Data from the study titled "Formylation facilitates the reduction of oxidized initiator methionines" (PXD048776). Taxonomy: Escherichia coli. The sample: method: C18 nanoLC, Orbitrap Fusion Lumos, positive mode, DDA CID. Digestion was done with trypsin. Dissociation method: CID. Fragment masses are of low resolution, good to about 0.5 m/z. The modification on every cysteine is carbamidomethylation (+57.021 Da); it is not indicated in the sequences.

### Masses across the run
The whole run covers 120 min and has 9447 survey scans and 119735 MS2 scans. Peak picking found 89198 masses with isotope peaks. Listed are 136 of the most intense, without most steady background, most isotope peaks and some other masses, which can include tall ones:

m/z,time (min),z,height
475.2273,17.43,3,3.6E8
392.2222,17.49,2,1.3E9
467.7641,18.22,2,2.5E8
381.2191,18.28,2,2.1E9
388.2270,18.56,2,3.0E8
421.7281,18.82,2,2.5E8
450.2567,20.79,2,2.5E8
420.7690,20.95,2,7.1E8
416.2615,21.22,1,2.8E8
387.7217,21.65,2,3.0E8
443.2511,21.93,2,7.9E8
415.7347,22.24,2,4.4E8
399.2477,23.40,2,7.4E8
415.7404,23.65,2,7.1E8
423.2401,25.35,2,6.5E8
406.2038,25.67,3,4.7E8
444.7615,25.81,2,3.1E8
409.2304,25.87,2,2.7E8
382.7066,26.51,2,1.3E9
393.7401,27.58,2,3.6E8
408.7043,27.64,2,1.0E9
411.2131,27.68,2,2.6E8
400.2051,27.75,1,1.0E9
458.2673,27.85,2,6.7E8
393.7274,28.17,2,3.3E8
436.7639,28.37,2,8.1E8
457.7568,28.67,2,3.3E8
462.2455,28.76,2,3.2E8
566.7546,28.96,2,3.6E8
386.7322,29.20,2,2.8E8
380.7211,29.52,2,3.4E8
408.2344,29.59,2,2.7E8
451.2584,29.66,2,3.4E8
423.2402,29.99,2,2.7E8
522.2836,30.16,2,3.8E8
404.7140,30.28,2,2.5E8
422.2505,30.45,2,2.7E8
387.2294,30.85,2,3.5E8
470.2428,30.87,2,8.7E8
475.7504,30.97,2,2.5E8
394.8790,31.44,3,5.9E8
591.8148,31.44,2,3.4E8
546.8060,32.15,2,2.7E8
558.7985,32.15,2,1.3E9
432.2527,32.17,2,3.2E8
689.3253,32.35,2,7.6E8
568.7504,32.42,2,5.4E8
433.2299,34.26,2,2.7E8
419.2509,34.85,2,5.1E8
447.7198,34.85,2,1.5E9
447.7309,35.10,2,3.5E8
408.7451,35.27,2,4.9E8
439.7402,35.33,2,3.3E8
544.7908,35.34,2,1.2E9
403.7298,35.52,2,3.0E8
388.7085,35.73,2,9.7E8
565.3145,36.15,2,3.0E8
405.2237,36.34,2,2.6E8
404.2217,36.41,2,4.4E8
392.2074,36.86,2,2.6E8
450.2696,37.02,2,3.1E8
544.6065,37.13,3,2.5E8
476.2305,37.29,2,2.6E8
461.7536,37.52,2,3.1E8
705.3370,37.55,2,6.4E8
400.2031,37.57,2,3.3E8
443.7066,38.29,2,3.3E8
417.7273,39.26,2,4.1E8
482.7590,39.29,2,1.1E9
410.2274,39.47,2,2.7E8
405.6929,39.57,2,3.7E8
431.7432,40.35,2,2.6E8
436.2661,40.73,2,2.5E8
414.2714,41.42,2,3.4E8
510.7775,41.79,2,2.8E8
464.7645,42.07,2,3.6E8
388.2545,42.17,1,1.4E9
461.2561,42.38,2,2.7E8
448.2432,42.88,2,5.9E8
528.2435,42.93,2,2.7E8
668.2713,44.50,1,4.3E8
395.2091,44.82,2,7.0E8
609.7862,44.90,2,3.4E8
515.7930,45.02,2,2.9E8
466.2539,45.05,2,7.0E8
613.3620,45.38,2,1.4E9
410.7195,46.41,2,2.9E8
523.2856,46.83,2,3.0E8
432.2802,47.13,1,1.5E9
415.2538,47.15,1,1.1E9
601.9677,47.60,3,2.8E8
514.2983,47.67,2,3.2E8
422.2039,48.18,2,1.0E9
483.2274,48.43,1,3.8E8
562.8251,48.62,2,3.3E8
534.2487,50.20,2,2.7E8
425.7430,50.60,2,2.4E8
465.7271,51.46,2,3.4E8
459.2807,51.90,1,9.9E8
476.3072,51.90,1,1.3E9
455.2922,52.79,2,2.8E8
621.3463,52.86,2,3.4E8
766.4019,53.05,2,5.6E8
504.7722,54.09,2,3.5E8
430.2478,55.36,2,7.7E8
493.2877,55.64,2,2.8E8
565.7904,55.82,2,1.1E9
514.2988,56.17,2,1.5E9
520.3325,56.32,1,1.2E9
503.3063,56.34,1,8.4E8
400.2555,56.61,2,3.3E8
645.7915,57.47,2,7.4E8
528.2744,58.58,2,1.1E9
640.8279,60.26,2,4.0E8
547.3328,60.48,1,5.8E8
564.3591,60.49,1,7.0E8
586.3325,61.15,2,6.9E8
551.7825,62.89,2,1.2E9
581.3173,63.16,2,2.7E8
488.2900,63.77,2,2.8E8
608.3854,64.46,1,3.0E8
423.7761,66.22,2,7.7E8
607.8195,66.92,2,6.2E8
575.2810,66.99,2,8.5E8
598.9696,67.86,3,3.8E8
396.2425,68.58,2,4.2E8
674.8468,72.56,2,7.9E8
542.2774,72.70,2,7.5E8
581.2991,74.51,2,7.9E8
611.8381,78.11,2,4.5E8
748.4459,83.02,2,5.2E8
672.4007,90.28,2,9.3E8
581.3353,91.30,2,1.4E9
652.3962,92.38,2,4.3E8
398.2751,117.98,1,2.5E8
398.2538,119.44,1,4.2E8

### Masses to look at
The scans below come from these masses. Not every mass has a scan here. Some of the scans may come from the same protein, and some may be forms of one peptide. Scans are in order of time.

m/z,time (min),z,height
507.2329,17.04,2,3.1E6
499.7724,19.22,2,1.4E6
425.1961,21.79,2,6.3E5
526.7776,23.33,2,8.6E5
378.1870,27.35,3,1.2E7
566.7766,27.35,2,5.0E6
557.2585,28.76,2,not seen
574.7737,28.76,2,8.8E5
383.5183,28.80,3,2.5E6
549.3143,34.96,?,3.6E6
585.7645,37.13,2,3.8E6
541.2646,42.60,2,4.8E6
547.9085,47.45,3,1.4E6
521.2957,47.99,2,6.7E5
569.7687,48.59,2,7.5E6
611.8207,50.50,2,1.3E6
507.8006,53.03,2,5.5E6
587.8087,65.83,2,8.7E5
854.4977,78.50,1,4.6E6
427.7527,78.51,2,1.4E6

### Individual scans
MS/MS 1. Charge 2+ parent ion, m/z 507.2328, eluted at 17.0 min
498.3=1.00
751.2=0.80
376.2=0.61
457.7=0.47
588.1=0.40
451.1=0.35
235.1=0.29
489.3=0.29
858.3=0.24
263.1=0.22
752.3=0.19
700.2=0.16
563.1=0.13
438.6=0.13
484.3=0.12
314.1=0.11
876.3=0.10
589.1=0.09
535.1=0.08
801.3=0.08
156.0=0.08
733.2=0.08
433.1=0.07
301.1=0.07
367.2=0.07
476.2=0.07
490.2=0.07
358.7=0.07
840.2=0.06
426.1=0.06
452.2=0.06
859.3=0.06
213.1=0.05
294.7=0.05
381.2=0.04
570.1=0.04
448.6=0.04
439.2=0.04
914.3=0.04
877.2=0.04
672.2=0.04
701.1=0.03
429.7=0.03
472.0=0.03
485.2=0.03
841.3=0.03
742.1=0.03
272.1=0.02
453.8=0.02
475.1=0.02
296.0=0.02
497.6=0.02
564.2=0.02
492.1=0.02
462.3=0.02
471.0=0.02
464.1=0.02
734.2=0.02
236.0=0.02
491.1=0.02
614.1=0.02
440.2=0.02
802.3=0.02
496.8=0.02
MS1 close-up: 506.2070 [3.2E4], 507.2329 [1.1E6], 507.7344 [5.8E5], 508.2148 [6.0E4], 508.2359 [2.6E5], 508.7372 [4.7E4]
Putative IDs:
#1 VYYHHTGH (prob. 0.99)
From: Large ribosomal subunit protein uL13 (rplM, P0AA12)
Identified fragments: {"y1": 156.0, "y2": 213.1, "a2": 235.1, "b2": 263.1, "y3-18": 296.0, "y3": 314.1, "y6^2": 376.2, "b3": 426.1, "y4-18": 433.1, "y4": 451.1, "y4 isotope": 452.2, "y7^2": 457.7, "precursor-18^2": 498.3, "a4": 535.1, "b4": 563.1, "b4 isotope": 564.2, "y5-18": 570.1, "y5": 588.1, "y5 isotope": 589.1, "a5": 672.2, "b5": 700.2, "b5 isotope": 701.1, "y6-18": 733.2, "y6-18 isotope": 734.2, "y6": 751.2, "y6 isotope": 752.3, "b6": 801.3, "b6 isotope": 802.3, "b7-18": 840.2, "b7-18 isotope": 841.3, "b7": 858.3, "b7 isotope": 859.3, "y7": 914.3}

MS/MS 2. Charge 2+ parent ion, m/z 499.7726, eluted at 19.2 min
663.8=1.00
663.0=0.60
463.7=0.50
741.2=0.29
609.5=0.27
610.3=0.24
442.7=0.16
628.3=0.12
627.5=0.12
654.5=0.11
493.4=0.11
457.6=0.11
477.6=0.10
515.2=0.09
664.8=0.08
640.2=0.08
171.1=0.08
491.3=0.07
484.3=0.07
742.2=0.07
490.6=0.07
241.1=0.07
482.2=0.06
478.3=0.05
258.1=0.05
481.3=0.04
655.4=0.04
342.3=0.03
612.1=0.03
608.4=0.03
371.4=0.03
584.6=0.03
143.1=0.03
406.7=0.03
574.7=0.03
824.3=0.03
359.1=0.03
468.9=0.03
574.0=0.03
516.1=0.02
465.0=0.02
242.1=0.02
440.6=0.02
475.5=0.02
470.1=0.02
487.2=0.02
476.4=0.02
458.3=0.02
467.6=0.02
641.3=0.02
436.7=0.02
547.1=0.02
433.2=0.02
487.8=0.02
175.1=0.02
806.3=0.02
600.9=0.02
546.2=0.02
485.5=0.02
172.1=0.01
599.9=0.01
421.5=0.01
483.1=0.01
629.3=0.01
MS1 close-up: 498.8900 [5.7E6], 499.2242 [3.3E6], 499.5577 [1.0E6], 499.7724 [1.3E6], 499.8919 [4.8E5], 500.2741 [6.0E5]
Putative IDs:
#1 TRPEGVPSR (prob. 0.98)
From: Lipid A biosynthesis lauroyltransferase (lpxL, P0ACV1)
Identified fragments: {"b2-17": 241.1, "y3": 359.1, "b4": 484.3, "y5": 515.2, "y5 isotope": 516.1, "b6": 640.2, "b6 isotope": 641.3, "y7": 741.2, "y7 isotope": 742.2, "b8": 824.3}

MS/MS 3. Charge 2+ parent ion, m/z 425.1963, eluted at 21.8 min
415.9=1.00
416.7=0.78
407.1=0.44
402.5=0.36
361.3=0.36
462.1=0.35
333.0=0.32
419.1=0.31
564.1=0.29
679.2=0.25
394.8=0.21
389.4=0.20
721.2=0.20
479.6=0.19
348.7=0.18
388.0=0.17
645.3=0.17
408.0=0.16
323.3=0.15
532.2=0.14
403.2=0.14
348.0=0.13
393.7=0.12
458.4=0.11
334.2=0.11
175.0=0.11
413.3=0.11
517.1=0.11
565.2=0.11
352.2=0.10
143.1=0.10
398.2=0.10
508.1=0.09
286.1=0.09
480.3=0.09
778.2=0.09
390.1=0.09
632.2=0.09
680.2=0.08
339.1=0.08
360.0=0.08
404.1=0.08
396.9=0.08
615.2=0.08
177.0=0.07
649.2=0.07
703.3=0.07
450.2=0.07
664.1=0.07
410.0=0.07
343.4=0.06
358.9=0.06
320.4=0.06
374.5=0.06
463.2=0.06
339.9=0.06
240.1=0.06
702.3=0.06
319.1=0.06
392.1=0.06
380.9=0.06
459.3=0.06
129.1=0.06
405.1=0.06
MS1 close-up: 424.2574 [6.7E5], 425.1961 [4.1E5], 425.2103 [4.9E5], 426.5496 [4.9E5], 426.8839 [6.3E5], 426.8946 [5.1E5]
Putative IDs:
#1 AGGW[Oxidation]EGTR (prob. 0.90)
From: Flavohemoprotein (hmp, Q7ABK6)
Identified fragments: {"b2": 129.1, "y1": 175.0, "y3": 333.0, "y6^2": 361.3, "b4": 388.0, "precursor-18^2": 415.9, "y4": 462.1, "y4 isotope": 463.2, "b5": 517.1, "y5": 664.1, "y6-18": 703.3, "y6": 721.2, "y7": 778.2}

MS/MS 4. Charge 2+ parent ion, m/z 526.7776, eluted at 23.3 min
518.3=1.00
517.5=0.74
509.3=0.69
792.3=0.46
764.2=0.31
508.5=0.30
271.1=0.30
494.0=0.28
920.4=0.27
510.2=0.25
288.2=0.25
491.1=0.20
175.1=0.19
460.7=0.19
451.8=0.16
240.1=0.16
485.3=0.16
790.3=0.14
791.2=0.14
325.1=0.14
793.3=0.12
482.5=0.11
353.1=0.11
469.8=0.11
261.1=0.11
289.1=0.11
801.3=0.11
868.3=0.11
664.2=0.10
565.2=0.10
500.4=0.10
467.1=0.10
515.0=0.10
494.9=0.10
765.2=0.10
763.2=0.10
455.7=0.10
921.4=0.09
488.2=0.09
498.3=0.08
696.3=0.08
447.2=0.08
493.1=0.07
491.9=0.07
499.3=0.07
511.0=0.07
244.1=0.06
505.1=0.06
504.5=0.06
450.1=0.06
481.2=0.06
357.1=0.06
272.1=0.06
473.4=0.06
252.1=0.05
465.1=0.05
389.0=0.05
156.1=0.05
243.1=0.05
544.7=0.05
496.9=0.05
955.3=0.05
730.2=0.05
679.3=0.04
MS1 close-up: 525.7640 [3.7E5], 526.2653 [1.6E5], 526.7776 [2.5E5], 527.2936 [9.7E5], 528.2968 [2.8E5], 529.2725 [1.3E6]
Putative IDs:
#1 AATIAHVQQN (prob. 0.99)
From: Methylglyoxal reductase YeaE (yeaE, P76234)
Identified fragments: {"y2-18": 243.1, "y2": 261.1, "b4": 357.1, "y3": 389.0, "y8^2": 455.7, "y4": 488.2, "y9^2": 491.1, "precursor-18^2": 517.5, "b6": 565.2, "b7": 664.2, "y6-17": 679.3, "y6": 696.3, "b8": 792.3, "b8 isotope": 793.3, "b9": 920.4, "b9 isotope": 921.4}

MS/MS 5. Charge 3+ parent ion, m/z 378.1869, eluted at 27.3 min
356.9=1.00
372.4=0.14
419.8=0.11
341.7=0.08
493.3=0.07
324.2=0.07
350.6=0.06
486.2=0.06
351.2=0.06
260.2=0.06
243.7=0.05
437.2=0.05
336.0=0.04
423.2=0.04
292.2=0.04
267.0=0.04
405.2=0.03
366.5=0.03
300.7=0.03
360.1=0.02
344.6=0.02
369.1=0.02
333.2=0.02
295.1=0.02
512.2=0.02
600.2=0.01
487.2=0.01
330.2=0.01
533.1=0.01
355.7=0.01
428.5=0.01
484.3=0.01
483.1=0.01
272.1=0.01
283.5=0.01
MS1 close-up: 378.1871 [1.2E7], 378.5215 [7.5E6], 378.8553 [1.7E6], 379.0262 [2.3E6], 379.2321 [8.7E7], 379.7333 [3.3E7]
Putative IDs:
#1 M[Oxidation]FTHNPELK (prob. 0.99)
From: Flavohemoprotein (hmp, Q7ABK6)
Identified fragments: {"y4^2": 243.7, "y2": 260.2, "y5^2": 300.7, "b5^2": 324.2, "y7^2": 419.8, "b7^2": 437.2, "y4": 486.2, "y4 isotope": 487.2, "y8^2": 493.3}

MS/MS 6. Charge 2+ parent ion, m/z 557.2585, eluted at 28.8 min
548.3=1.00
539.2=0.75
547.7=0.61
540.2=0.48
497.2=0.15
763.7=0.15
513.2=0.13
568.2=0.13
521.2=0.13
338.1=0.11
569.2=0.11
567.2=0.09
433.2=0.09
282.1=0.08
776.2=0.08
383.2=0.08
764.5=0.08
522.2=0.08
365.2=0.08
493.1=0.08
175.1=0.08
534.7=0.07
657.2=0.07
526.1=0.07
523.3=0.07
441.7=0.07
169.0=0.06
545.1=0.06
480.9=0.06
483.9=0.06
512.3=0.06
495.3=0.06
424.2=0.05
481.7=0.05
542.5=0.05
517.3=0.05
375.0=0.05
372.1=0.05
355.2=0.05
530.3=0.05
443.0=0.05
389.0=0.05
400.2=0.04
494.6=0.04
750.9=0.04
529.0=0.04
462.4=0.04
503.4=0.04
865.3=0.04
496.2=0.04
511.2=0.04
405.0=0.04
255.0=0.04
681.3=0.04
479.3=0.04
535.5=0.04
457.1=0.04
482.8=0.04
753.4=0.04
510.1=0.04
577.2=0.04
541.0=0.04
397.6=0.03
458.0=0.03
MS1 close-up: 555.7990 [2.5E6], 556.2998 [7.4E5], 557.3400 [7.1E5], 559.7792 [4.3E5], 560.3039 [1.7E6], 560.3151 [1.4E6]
Putative IDs:
#1 FTAHTW[Dioxidation]YR (prob. 0.90)
From: Flavohemoprotein (hmp, Q7ABK6)
Identified fragments: {"y1": 175.1, "y2": 338.1, "y6^2": 433.2, "b4": 457.1, "y3-17": 539.2, "precursor-18^2": 548.3, "y4": 657.2, "b6": 776.2, "y6": 865.3}

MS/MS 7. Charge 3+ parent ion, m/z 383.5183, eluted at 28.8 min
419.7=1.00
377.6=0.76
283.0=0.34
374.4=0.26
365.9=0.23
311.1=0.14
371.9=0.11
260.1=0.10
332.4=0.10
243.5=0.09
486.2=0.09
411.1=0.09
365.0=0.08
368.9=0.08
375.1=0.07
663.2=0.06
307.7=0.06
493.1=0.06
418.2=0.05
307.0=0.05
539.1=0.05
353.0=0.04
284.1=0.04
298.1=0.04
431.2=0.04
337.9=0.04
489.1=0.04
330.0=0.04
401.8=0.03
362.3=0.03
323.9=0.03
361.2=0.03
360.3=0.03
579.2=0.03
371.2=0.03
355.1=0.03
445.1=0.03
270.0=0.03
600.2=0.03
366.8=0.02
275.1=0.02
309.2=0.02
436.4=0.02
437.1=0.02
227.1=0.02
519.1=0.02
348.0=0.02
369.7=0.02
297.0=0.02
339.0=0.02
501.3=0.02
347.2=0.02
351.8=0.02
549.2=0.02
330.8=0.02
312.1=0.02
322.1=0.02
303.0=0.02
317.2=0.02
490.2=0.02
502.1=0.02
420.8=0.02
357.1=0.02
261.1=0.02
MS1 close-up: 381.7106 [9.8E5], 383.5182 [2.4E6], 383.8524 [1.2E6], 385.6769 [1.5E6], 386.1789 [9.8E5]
Against scan 5, this peptide measures about 15.99 Da heavier. Shared peaks include scan 5's y2, y4, y4^2 and y7^2. Moved by the same mass, divided by the ion's charge: scan 5's b5^2 to 332.4.
Putative IDs:
#1 M[Dioxidation]FTHNPELK (prob. 0.90)
From: Flavohemoprotein (hmp, Q7ABK6)
Identified fragments: {"y4^2": 243.5, "y2": 260.1, "a2": 283.0, "b2": 311.1, "b5^2": 332.4, "b6-18^2": 371.9, "precursor-18^3": 377.6, "y7-17^2 or y7-18^2": 411.1, "y7^2": 419.7, "y4": 486.2, "b4": 549.2, "y5": 600.2, "b5": 663.2}

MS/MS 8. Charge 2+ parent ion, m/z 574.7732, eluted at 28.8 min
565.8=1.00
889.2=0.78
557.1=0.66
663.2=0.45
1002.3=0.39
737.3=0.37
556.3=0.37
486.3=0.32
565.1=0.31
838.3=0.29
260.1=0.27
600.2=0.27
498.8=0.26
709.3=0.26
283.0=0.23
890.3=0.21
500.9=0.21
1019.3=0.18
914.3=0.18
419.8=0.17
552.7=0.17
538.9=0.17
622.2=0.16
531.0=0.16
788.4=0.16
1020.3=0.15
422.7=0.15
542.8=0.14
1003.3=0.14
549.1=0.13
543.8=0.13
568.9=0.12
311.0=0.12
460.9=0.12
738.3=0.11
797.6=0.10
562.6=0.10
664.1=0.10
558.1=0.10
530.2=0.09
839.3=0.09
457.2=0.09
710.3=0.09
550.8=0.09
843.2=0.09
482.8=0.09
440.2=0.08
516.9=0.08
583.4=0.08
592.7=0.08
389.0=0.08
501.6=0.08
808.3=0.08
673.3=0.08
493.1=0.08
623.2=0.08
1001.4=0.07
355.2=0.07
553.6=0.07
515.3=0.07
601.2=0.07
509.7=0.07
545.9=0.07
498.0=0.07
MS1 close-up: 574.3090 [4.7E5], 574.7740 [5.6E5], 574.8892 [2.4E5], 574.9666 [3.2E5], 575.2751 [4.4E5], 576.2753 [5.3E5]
The same neutral mass as scan 7, at another charge and at about the same time. Shared peaks include that scan's b2, b4, b5, y2, y4, y5 and y7^2.
Putative IDs:
#1 M[Dioxidation]FTHNPELK (prob. 0.85)
From: Flavohemoprotein (hmp, Q7ABK6)
Identified fragments: {"y2": 260.1, "a2": 283.0, "b2": 311.0, "y3": 389.0, "y7^2": 419.8, "y4": 486.3, "b4-18": 531.0, "b4": 549.1, "precursor-18^2": 565.8, "y5": 600.2, "y5 isotope": 601.2, "b5": 663.2, "b5 isotope": 664.1, "y6": 737.3, "y6 isotope": 738.3, "y7": 838.3, "y7 isotope": 839.3, "b7": 889.2, "b7 isotope": 890.3, "b8": 1002.3, "b8 isotope": 1003.3}

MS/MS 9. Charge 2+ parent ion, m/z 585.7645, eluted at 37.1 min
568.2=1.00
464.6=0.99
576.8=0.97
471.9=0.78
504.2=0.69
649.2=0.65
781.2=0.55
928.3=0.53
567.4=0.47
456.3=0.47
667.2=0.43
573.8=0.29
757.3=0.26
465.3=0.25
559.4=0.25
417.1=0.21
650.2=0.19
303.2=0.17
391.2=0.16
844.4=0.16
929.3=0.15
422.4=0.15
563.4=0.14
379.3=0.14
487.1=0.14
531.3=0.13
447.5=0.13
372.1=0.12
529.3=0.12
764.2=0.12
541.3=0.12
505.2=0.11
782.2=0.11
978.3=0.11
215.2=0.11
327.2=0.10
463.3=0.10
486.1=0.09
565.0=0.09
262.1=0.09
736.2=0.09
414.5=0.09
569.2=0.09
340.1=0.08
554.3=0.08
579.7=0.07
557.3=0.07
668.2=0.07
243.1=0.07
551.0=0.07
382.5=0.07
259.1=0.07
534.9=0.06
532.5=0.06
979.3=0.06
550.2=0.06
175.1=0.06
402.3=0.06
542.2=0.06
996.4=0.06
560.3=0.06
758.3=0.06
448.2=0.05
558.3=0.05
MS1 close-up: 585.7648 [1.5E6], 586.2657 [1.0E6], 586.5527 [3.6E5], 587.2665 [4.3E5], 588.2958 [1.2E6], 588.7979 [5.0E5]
Putative IDs:
#1 EIFNM[Dioxidation]SNQR (prob. 0.90)
From: Flavohemoprotein (hmp, Q7ABK6)
Identified fragments: {"y1": 175.1, "a2": 215.2, "b2": 243.1, "y2": 303.2, "b3-18": 372.1, "y6^2": 391.2, "y3": 417.1, "y7^2": 464.6, "b4-18 or y4-18": 486.1, "b4-17 or y4-17": 487.1, "y4": 504.2, "y4 isotope": 505.2, "precursor-18^2": 576.8, "b5-18": 649.2, "y5": 667.2, "y5 isotope": 668.2, "b6-18": 736.2, "y6-17": 764.2, "y6": 781.2, "y6 isotope": 782.2, "y7": 928.3, "y7 isotope": 929.3, "b8-18": 978.3, "b8": 996.4}

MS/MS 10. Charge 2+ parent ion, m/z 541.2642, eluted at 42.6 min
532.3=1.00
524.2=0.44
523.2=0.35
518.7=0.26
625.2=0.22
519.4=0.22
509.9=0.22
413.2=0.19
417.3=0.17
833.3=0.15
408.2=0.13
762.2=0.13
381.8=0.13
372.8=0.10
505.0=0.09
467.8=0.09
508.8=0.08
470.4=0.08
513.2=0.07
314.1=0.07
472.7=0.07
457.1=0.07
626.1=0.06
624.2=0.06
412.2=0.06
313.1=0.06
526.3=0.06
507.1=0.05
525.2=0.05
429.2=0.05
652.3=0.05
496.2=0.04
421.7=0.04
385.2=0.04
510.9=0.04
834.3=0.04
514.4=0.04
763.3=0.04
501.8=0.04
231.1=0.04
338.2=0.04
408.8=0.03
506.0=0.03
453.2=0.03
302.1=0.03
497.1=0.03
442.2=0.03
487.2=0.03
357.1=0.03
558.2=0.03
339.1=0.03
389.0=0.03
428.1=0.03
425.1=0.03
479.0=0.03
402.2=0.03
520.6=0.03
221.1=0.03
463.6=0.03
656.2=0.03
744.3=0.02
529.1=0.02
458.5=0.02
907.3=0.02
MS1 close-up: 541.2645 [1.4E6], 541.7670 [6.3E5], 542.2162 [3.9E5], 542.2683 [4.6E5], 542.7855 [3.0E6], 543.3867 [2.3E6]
Against scan 6, the neutral mass is about 31.99 Da lighter. The peaks in common include that scan's b4 and y2. Shifted by that mass, divided by the ion's charge: scan 6's y4 to 625.2, y6 to 833.3, y6^2 to 417.3.
Putative IDs:
#1 FTAHTWYR (prob. 0.99)
From: Flavohemoprotein (hmp, Q7ABK6)
Identified fragments: {"a2": 221.1, "b2-18": 231.1, "b3-18": 302.1, "y2": 338.2, "b6^2 or y5-18^2": 372.8, "y5^2": 381.8, "y6-18^2": 408.2, "y6^2": 417.3, "b4": 457.1, "y7^2": 467.8, "y3-17": 507.1, "y3": 524.2, "y3 isotope": 525.2, "precursor-18^2": 532.3, "b5": 558.2, "y4": 625.2, "y4 isotope": 626.1, "y5": 762.2, "y5 isotope": 763.3, "y6": 833.3, "y6 isotope": 834.3, "b7": 907.3}

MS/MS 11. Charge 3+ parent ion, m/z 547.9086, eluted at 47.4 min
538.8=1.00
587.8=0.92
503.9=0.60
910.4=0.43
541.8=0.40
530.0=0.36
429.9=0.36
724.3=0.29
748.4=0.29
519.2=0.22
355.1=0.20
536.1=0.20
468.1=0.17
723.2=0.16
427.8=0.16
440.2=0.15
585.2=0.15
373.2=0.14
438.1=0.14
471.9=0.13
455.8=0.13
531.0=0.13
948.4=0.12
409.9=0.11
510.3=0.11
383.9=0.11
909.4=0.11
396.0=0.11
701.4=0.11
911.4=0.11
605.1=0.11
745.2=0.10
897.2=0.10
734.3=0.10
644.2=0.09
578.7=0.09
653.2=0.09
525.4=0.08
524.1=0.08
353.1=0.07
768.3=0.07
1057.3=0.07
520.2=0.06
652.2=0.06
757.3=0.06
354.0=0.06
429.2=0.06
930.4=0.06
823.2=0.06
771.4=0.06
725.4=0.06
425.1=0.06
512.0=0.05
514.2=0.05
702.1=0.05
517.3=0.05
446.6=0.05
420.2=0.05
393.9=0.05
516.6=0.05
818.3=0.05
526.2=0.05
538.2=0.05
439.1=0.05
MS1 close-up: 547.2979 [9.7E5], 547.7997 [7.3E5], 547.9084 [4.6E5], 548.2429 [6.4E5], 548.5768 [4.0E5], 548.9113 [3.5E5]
Putative IDs:
#1 [Gln->pyro-Glu]-QENIHYECFGPHK (prob. 0.99)
From: Flavohemoprotein (hmp, Q7ABK6)
Identified fragments: {"b3": 355.1, "y6^2": 373.2, "y4-18": 420.2, "y10^3": 429.9, "y4": 438.1, "y4 isotope": 439.1, "b7-18^2 or a4": 440.2, "b4": 468.1, "y8^2": 519.2, "precursor-18^3": 541.8, "y5": 585.2, "y9^2": 587.8, "b5": 605.1, "y10^2": 644.2, "y11^2": 701.4, "y6": 745.2, "b12^2": 748.4, "b6": 768.3, "b7": 897.2, "b8": 1057.3}

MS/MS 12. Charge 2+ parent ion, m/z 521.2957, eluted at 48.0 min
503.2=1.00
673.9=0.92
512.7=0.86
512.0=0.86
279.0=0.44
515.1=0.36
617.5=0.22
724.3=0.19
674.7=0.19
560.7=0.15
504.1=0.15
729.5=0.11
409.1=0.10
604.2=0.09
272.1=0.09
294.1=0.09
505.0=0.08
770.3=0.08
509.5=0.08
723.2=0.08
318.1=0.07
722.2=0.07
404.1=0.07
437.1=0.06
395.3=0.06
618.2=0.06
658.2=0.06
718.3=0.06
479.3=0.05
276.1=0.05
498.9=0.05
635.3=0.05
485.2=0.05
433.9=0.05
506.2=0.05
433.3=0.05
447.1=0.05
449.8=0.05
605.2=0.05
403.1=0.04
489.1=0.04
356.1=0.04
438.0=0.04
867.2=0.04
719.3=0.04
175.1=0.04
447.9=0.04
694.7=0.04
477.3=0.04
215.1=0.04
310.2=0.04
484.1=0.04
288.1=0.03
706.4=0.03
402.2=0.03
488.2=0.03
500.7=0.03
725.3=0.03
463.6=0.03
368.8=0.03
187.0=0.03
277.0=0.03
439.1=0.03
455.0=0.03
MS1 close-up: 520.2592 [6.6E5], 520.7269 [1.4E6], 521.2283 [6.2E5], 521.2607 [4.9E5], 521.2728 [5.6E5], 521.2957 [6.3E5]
Putative IDs:
#1 FSTALLHPR (prob. 0.95)
From: Lipid A biosynthesis lauroyltransferase (lpxL, P0ACV1)
Identified fragments: {"y1": 175.1, "y2": 272.1, "y3": 409.1, "precursor-18^2": 512.0, "y5": 635.3, "y6": 706.4, "b7": 770.3}

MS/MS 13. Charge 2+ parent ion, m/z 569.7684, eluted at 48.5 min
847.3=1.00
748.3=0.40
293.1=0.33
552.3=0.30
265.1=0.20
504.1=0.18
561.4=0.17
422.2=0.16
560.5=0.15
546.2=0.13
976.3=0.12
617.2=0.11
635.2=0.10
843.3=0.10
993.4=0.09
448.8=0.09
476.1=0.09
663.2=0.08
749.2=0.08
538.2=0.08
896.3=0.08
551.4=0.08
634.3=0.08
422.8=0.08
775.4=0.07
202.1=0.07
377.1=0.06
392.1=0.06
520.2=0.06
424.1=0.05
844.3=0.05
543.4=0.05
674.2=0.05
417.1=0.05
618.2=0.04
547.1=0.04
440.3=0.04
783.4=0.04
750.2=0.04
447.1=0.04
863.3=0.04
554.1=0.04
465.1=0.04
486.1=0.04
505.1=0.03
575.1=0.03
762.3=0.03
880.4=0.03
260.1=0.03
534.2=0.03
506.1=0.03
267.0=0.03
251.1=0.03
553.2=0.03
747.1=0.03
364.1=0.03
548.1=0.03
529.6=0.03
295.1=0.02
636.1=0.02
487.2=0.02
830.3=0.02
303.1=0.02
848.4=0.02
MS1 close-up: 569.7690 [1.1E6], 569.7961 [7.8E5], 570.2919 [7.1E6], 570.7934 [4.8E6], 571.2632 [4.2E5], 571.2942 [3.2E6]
Against scan 9, the neutral mass is about 31.99 Da lighter. Shared peaks include that scan's y2 and y3. Shifted by that mass, divided by the ion's charge: that scan's y6 to 749.2, y7 to 896.3, y7^2 to 448.8.
Putative IDs:
#1 EIFNMSNQR (prob. 0.99)
From: Flavohemoprotein (hmp, Q7ABK6)
Identified fragments: {"y2": 303.1, "y3": 417.1, "y7^2": 448.8, "a4": 476.1, "y4 or b4": 504.1, "precursor-18^2": 560.5, "b5-18 or y5-18": 617.2, "y5 or b5": 635.2, "y6": 749.2, "y6 isotope": 750.2, "y7": 896.3}

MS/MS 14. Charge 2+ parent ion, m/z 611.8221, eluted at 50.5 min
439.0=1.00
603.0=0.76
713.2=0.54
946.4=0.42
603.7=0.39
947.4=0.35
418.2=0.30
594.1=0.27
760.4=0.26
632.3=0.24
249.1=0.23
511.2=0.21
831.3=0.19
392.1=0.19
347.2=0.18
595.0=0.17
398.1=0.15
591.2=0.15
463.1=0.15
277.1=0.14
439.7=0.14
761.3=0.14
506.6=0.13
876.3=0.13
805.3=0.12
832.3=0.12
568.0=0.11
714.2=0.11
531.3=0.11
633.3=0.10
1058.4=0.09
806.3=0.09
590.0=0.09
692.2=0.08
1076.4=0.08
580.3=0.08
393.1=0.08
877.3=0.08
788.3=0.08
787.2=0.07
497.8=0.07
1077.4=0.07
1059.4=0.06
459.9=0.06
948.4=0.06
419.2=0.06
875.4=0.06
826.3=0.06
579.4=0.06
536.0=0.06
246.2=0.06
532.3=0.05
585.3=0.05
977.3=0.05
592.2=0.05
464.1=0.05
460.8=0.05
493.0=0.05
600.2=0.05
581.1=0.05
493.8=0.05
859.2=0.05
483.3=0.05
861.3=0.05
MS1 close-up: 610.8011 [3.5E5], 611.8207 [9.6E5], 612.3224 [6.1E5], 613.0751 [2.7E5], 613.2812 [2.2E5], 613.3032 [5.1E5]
Putative IDs:
#1 M[Dioxidation]LDAQTIATVK (prob. 0.90)
From: Flavohemoprotein (hmp, Q7ABK6)
Identified fragments: {"y2": 246.2, "a2": 249.1, "b2": 277.1, "y3": 347.2, "b3": 392.1, "y4": 418.2, "y4 isotope": 419.2, "b4": 463.1, "b4 isotope": 464.1, "y5": 531.3, "b5": 591.2, "b5 isotope": 592.2, "precursor-18^2": 603.0, "precursor-17^2": 603.7, "y6": 632.3, "y6 isotope": 633.3, "b6": 692.2, "y7": 760.4, "y7 isotope": 761.3, "b7-18": 787.2, "b7-17": 788.3, "b7": 805.3, "y8": 831.3, "y8 isotope": 832.3, "b8-17": 859.2, "b8": 876.3, "b8 isotope": 877.3, "y9": 946.4, "b9": 977.3, "b10-18": 1058.4, "b10": 1076.4, "b10 isotope": 1077.4}

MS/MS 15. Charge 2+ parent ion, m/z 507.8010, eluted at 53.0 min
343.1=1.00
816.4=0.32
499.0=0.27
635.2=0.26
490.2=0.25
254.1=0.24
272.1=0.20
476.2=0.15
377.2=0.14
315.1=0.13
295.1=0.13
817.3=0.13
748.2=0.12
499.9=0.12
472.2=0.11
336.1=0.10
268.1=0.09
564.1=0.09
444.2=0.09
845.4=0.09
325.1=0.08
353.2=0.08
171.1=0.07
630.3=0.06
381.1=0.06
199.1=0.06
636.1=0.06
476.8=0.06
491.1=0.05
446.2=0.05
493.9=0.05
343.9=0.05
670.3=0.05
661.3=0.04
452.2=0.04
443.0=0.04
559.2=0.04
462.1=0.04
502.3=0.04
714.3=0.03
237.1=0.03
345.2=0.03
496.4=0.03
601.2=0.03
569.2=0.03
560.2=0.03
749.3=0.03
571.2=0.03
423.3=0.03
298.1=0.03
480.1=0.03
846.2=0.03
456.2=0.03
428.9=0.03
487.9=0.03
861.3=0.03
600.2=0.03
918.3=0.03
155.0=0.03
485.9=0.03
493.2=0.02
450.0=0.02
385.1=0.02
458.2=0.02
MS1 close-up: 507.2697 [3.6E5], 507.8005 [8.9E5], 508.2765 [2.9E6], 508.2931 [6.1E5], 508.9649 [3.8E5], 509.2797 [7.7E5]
Putative IDs:
#1 VVGEALTGLR (prob. 0.99)
From: Methylglyoxal reductase YeaE (yeaE, P76234)
Identified fragments: {"a2": 171.1, "b2": 199.1, "y3": 345.2, "b4": 385.1, "y4": 446.2, "b5": 456.2, "precursor-18^2": 499.0, "y5": 559.2, "y6": 630.3, "b7": 670.3, "y8": 816.4, "y8 isotope": 817.3}

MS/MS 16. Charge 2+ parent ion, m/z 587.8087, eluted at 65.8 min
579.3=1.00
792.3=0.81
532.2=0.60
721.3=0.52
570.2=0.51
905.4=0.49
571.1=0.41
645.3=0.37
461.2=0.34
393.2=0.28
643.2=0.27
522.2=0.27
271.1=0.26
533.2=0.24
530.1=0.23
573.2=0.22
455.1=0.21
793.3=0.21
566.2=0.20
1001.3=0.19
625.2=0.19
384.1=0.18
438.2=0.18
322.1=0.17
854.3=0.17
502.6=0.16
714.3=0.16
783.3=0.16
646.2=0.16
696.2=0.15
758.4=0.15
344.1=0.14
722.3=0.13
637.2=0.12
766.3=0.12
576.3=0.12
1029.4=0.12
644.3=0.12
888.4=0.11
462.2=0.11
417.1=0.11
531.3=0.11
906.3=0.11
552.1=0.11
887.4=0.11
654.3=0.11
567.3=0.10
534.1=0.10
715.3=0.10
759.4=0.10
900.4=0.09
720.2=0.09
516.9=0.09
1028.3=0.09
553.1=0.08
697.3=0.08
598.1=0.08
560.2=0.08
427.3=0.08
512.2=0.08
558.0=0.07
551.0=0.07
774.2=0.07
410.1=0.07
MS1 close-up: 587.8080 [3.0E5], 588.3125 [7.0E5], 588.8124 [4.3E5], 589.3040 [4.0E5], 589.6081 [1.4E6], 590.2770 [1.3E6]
Putative IDs:
#1 TGEELLAWQK (prob. 0.99)
From: Replicative helicase loader DnaC (dnaC, P0AEF2)
Identified fragments: {"b4": 417.1, "y3": 461.2, "y3 isotope": 462.2, "b5-18": 512.2, "b5": 530.1, "y4": 532.2, "y4 isotope": 533.2, "b6-18": 625.2, "b6": 643.2, "b6 isotope": 644.3, "y5": 645.3, "y5 isotope": 646.2, "b7-18": 696.2, "b7": 714.3, "b7 isotope": 715.3, "y6": 758.4, "y7": 887.4, "b8": 900.4}

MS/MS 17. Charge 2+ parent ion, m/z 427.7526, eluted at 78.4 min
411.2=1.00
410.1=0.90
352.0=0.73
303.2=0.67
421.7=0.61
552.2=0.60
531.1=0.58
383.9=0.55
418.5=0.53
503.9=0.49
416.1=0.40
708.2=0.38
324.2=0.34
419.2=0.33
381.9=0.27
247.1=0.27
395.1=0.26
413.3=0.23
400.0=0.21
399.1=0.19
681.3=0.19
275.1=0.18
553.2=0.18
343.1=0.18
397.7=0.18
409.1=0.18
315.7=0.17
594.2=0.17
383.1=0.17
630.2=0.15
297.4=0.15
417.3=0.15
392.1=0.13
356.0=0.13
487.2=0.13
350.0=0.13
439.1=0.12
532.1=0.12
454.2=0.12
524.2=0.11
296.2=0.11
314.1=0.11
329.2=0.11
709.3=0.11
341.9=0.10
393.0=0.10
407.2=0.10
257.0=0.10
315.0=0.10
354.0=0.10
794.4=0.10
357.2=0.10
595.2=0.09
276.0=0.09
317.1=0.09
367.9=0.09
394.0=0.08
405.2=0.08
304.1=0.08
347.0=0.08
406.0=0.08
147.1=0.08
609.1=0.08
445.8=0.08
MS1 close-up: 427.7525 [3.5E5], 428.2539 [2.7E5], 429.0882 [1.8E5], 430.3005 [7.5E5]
Putative IDs:
#1 [Gln->pyro-Glu]-QLVDLGVK (prob. 0.99)
From: Flavohemoprotein (hmp, Q7ABK6)
Identified fragments: {"y1": 147.1, "a3": 296.2, "y3": 303.2, "y6^2": 315.7, "b3": 324.2, "y4": 416.1, "y4 isotope": 417.3, "precursor-18^2": 418.5, "b4": 439.1, "y5": 531.1, "y5 isotope": 532.1, "b5": 552.2, "b5 isotope": 553.2, "b6": 609.1, "y6": 630.2, "b7": 708.2, "b7 isotope": 709.3}

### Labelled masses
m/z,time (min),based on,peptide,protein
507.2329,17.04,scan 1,VYYHHTGH,rplM
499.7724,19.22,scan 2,TRPEGVPSR,lpxL
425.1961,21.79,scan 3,AGGW[Oxidation]EGTR,hmp
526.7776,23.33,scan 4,AATIAHVQQN,yeaE
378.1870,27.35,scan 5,M[Oxidation]FTHNPELK,hmp
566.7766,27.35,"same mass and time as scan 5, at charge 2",M[Oxidation]FTHNPELK,hmp
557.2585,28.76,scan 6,FTAHTW[Dioxidation]YR,hmp
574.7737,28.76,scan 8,M[Dioxidation]FTHNPELK,hmp
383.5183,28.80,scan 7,M[Dioxidation]FTHNPELK,hmp
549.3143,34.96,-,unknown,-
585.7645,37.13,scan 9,EIFNM[Dioxidation]SNQR,hmp
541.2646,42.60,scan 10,FTAHTWYR,hmp
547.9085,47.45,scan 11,[Gln->pyro-Glu]-QENIHYECFGPHK,hmp
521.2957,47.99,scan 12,FSTALLHPR,lpxL
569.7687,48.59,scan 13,EIFNMSNQR,hmp
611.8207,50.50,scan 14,M[Dioxidation]LDAQTIATVK,hmp
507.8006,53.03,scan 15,VVGEALTGLR,yeaE
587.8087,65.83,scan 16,TGEELLAWQK,dnaC
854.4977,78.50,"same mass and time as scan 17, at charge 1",[Gln->pyro-Glu]-QLVDLGVK,hmp
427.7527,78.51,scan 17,[Gln->pyro-Glu]-QLVDLGVK,hmp

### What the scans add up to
- Scans 2 and 12: 2 peptides of Lipid A biosynthesis lauroyltransferase (lpxL, P0ACV1). These scans cover residues 7-15 and 297-305 of its 306 residues.
- Scans 3, 5, 6, 7, 8, 9, 10, 11, 13, 14 and 17: 7 peptides of Flavohemoprotein (hmp, Q7ABK6). These scans cover residues 1-11, 32-49, 146-153, 318-325 and 374-394 of its 396 residues.
- Scans 4 and 15: 2 peptides of Methylglyoxal reductase YeaE (yeaE, P76234). These scans cover residues 63-72 and 243-252 of its 284 residues.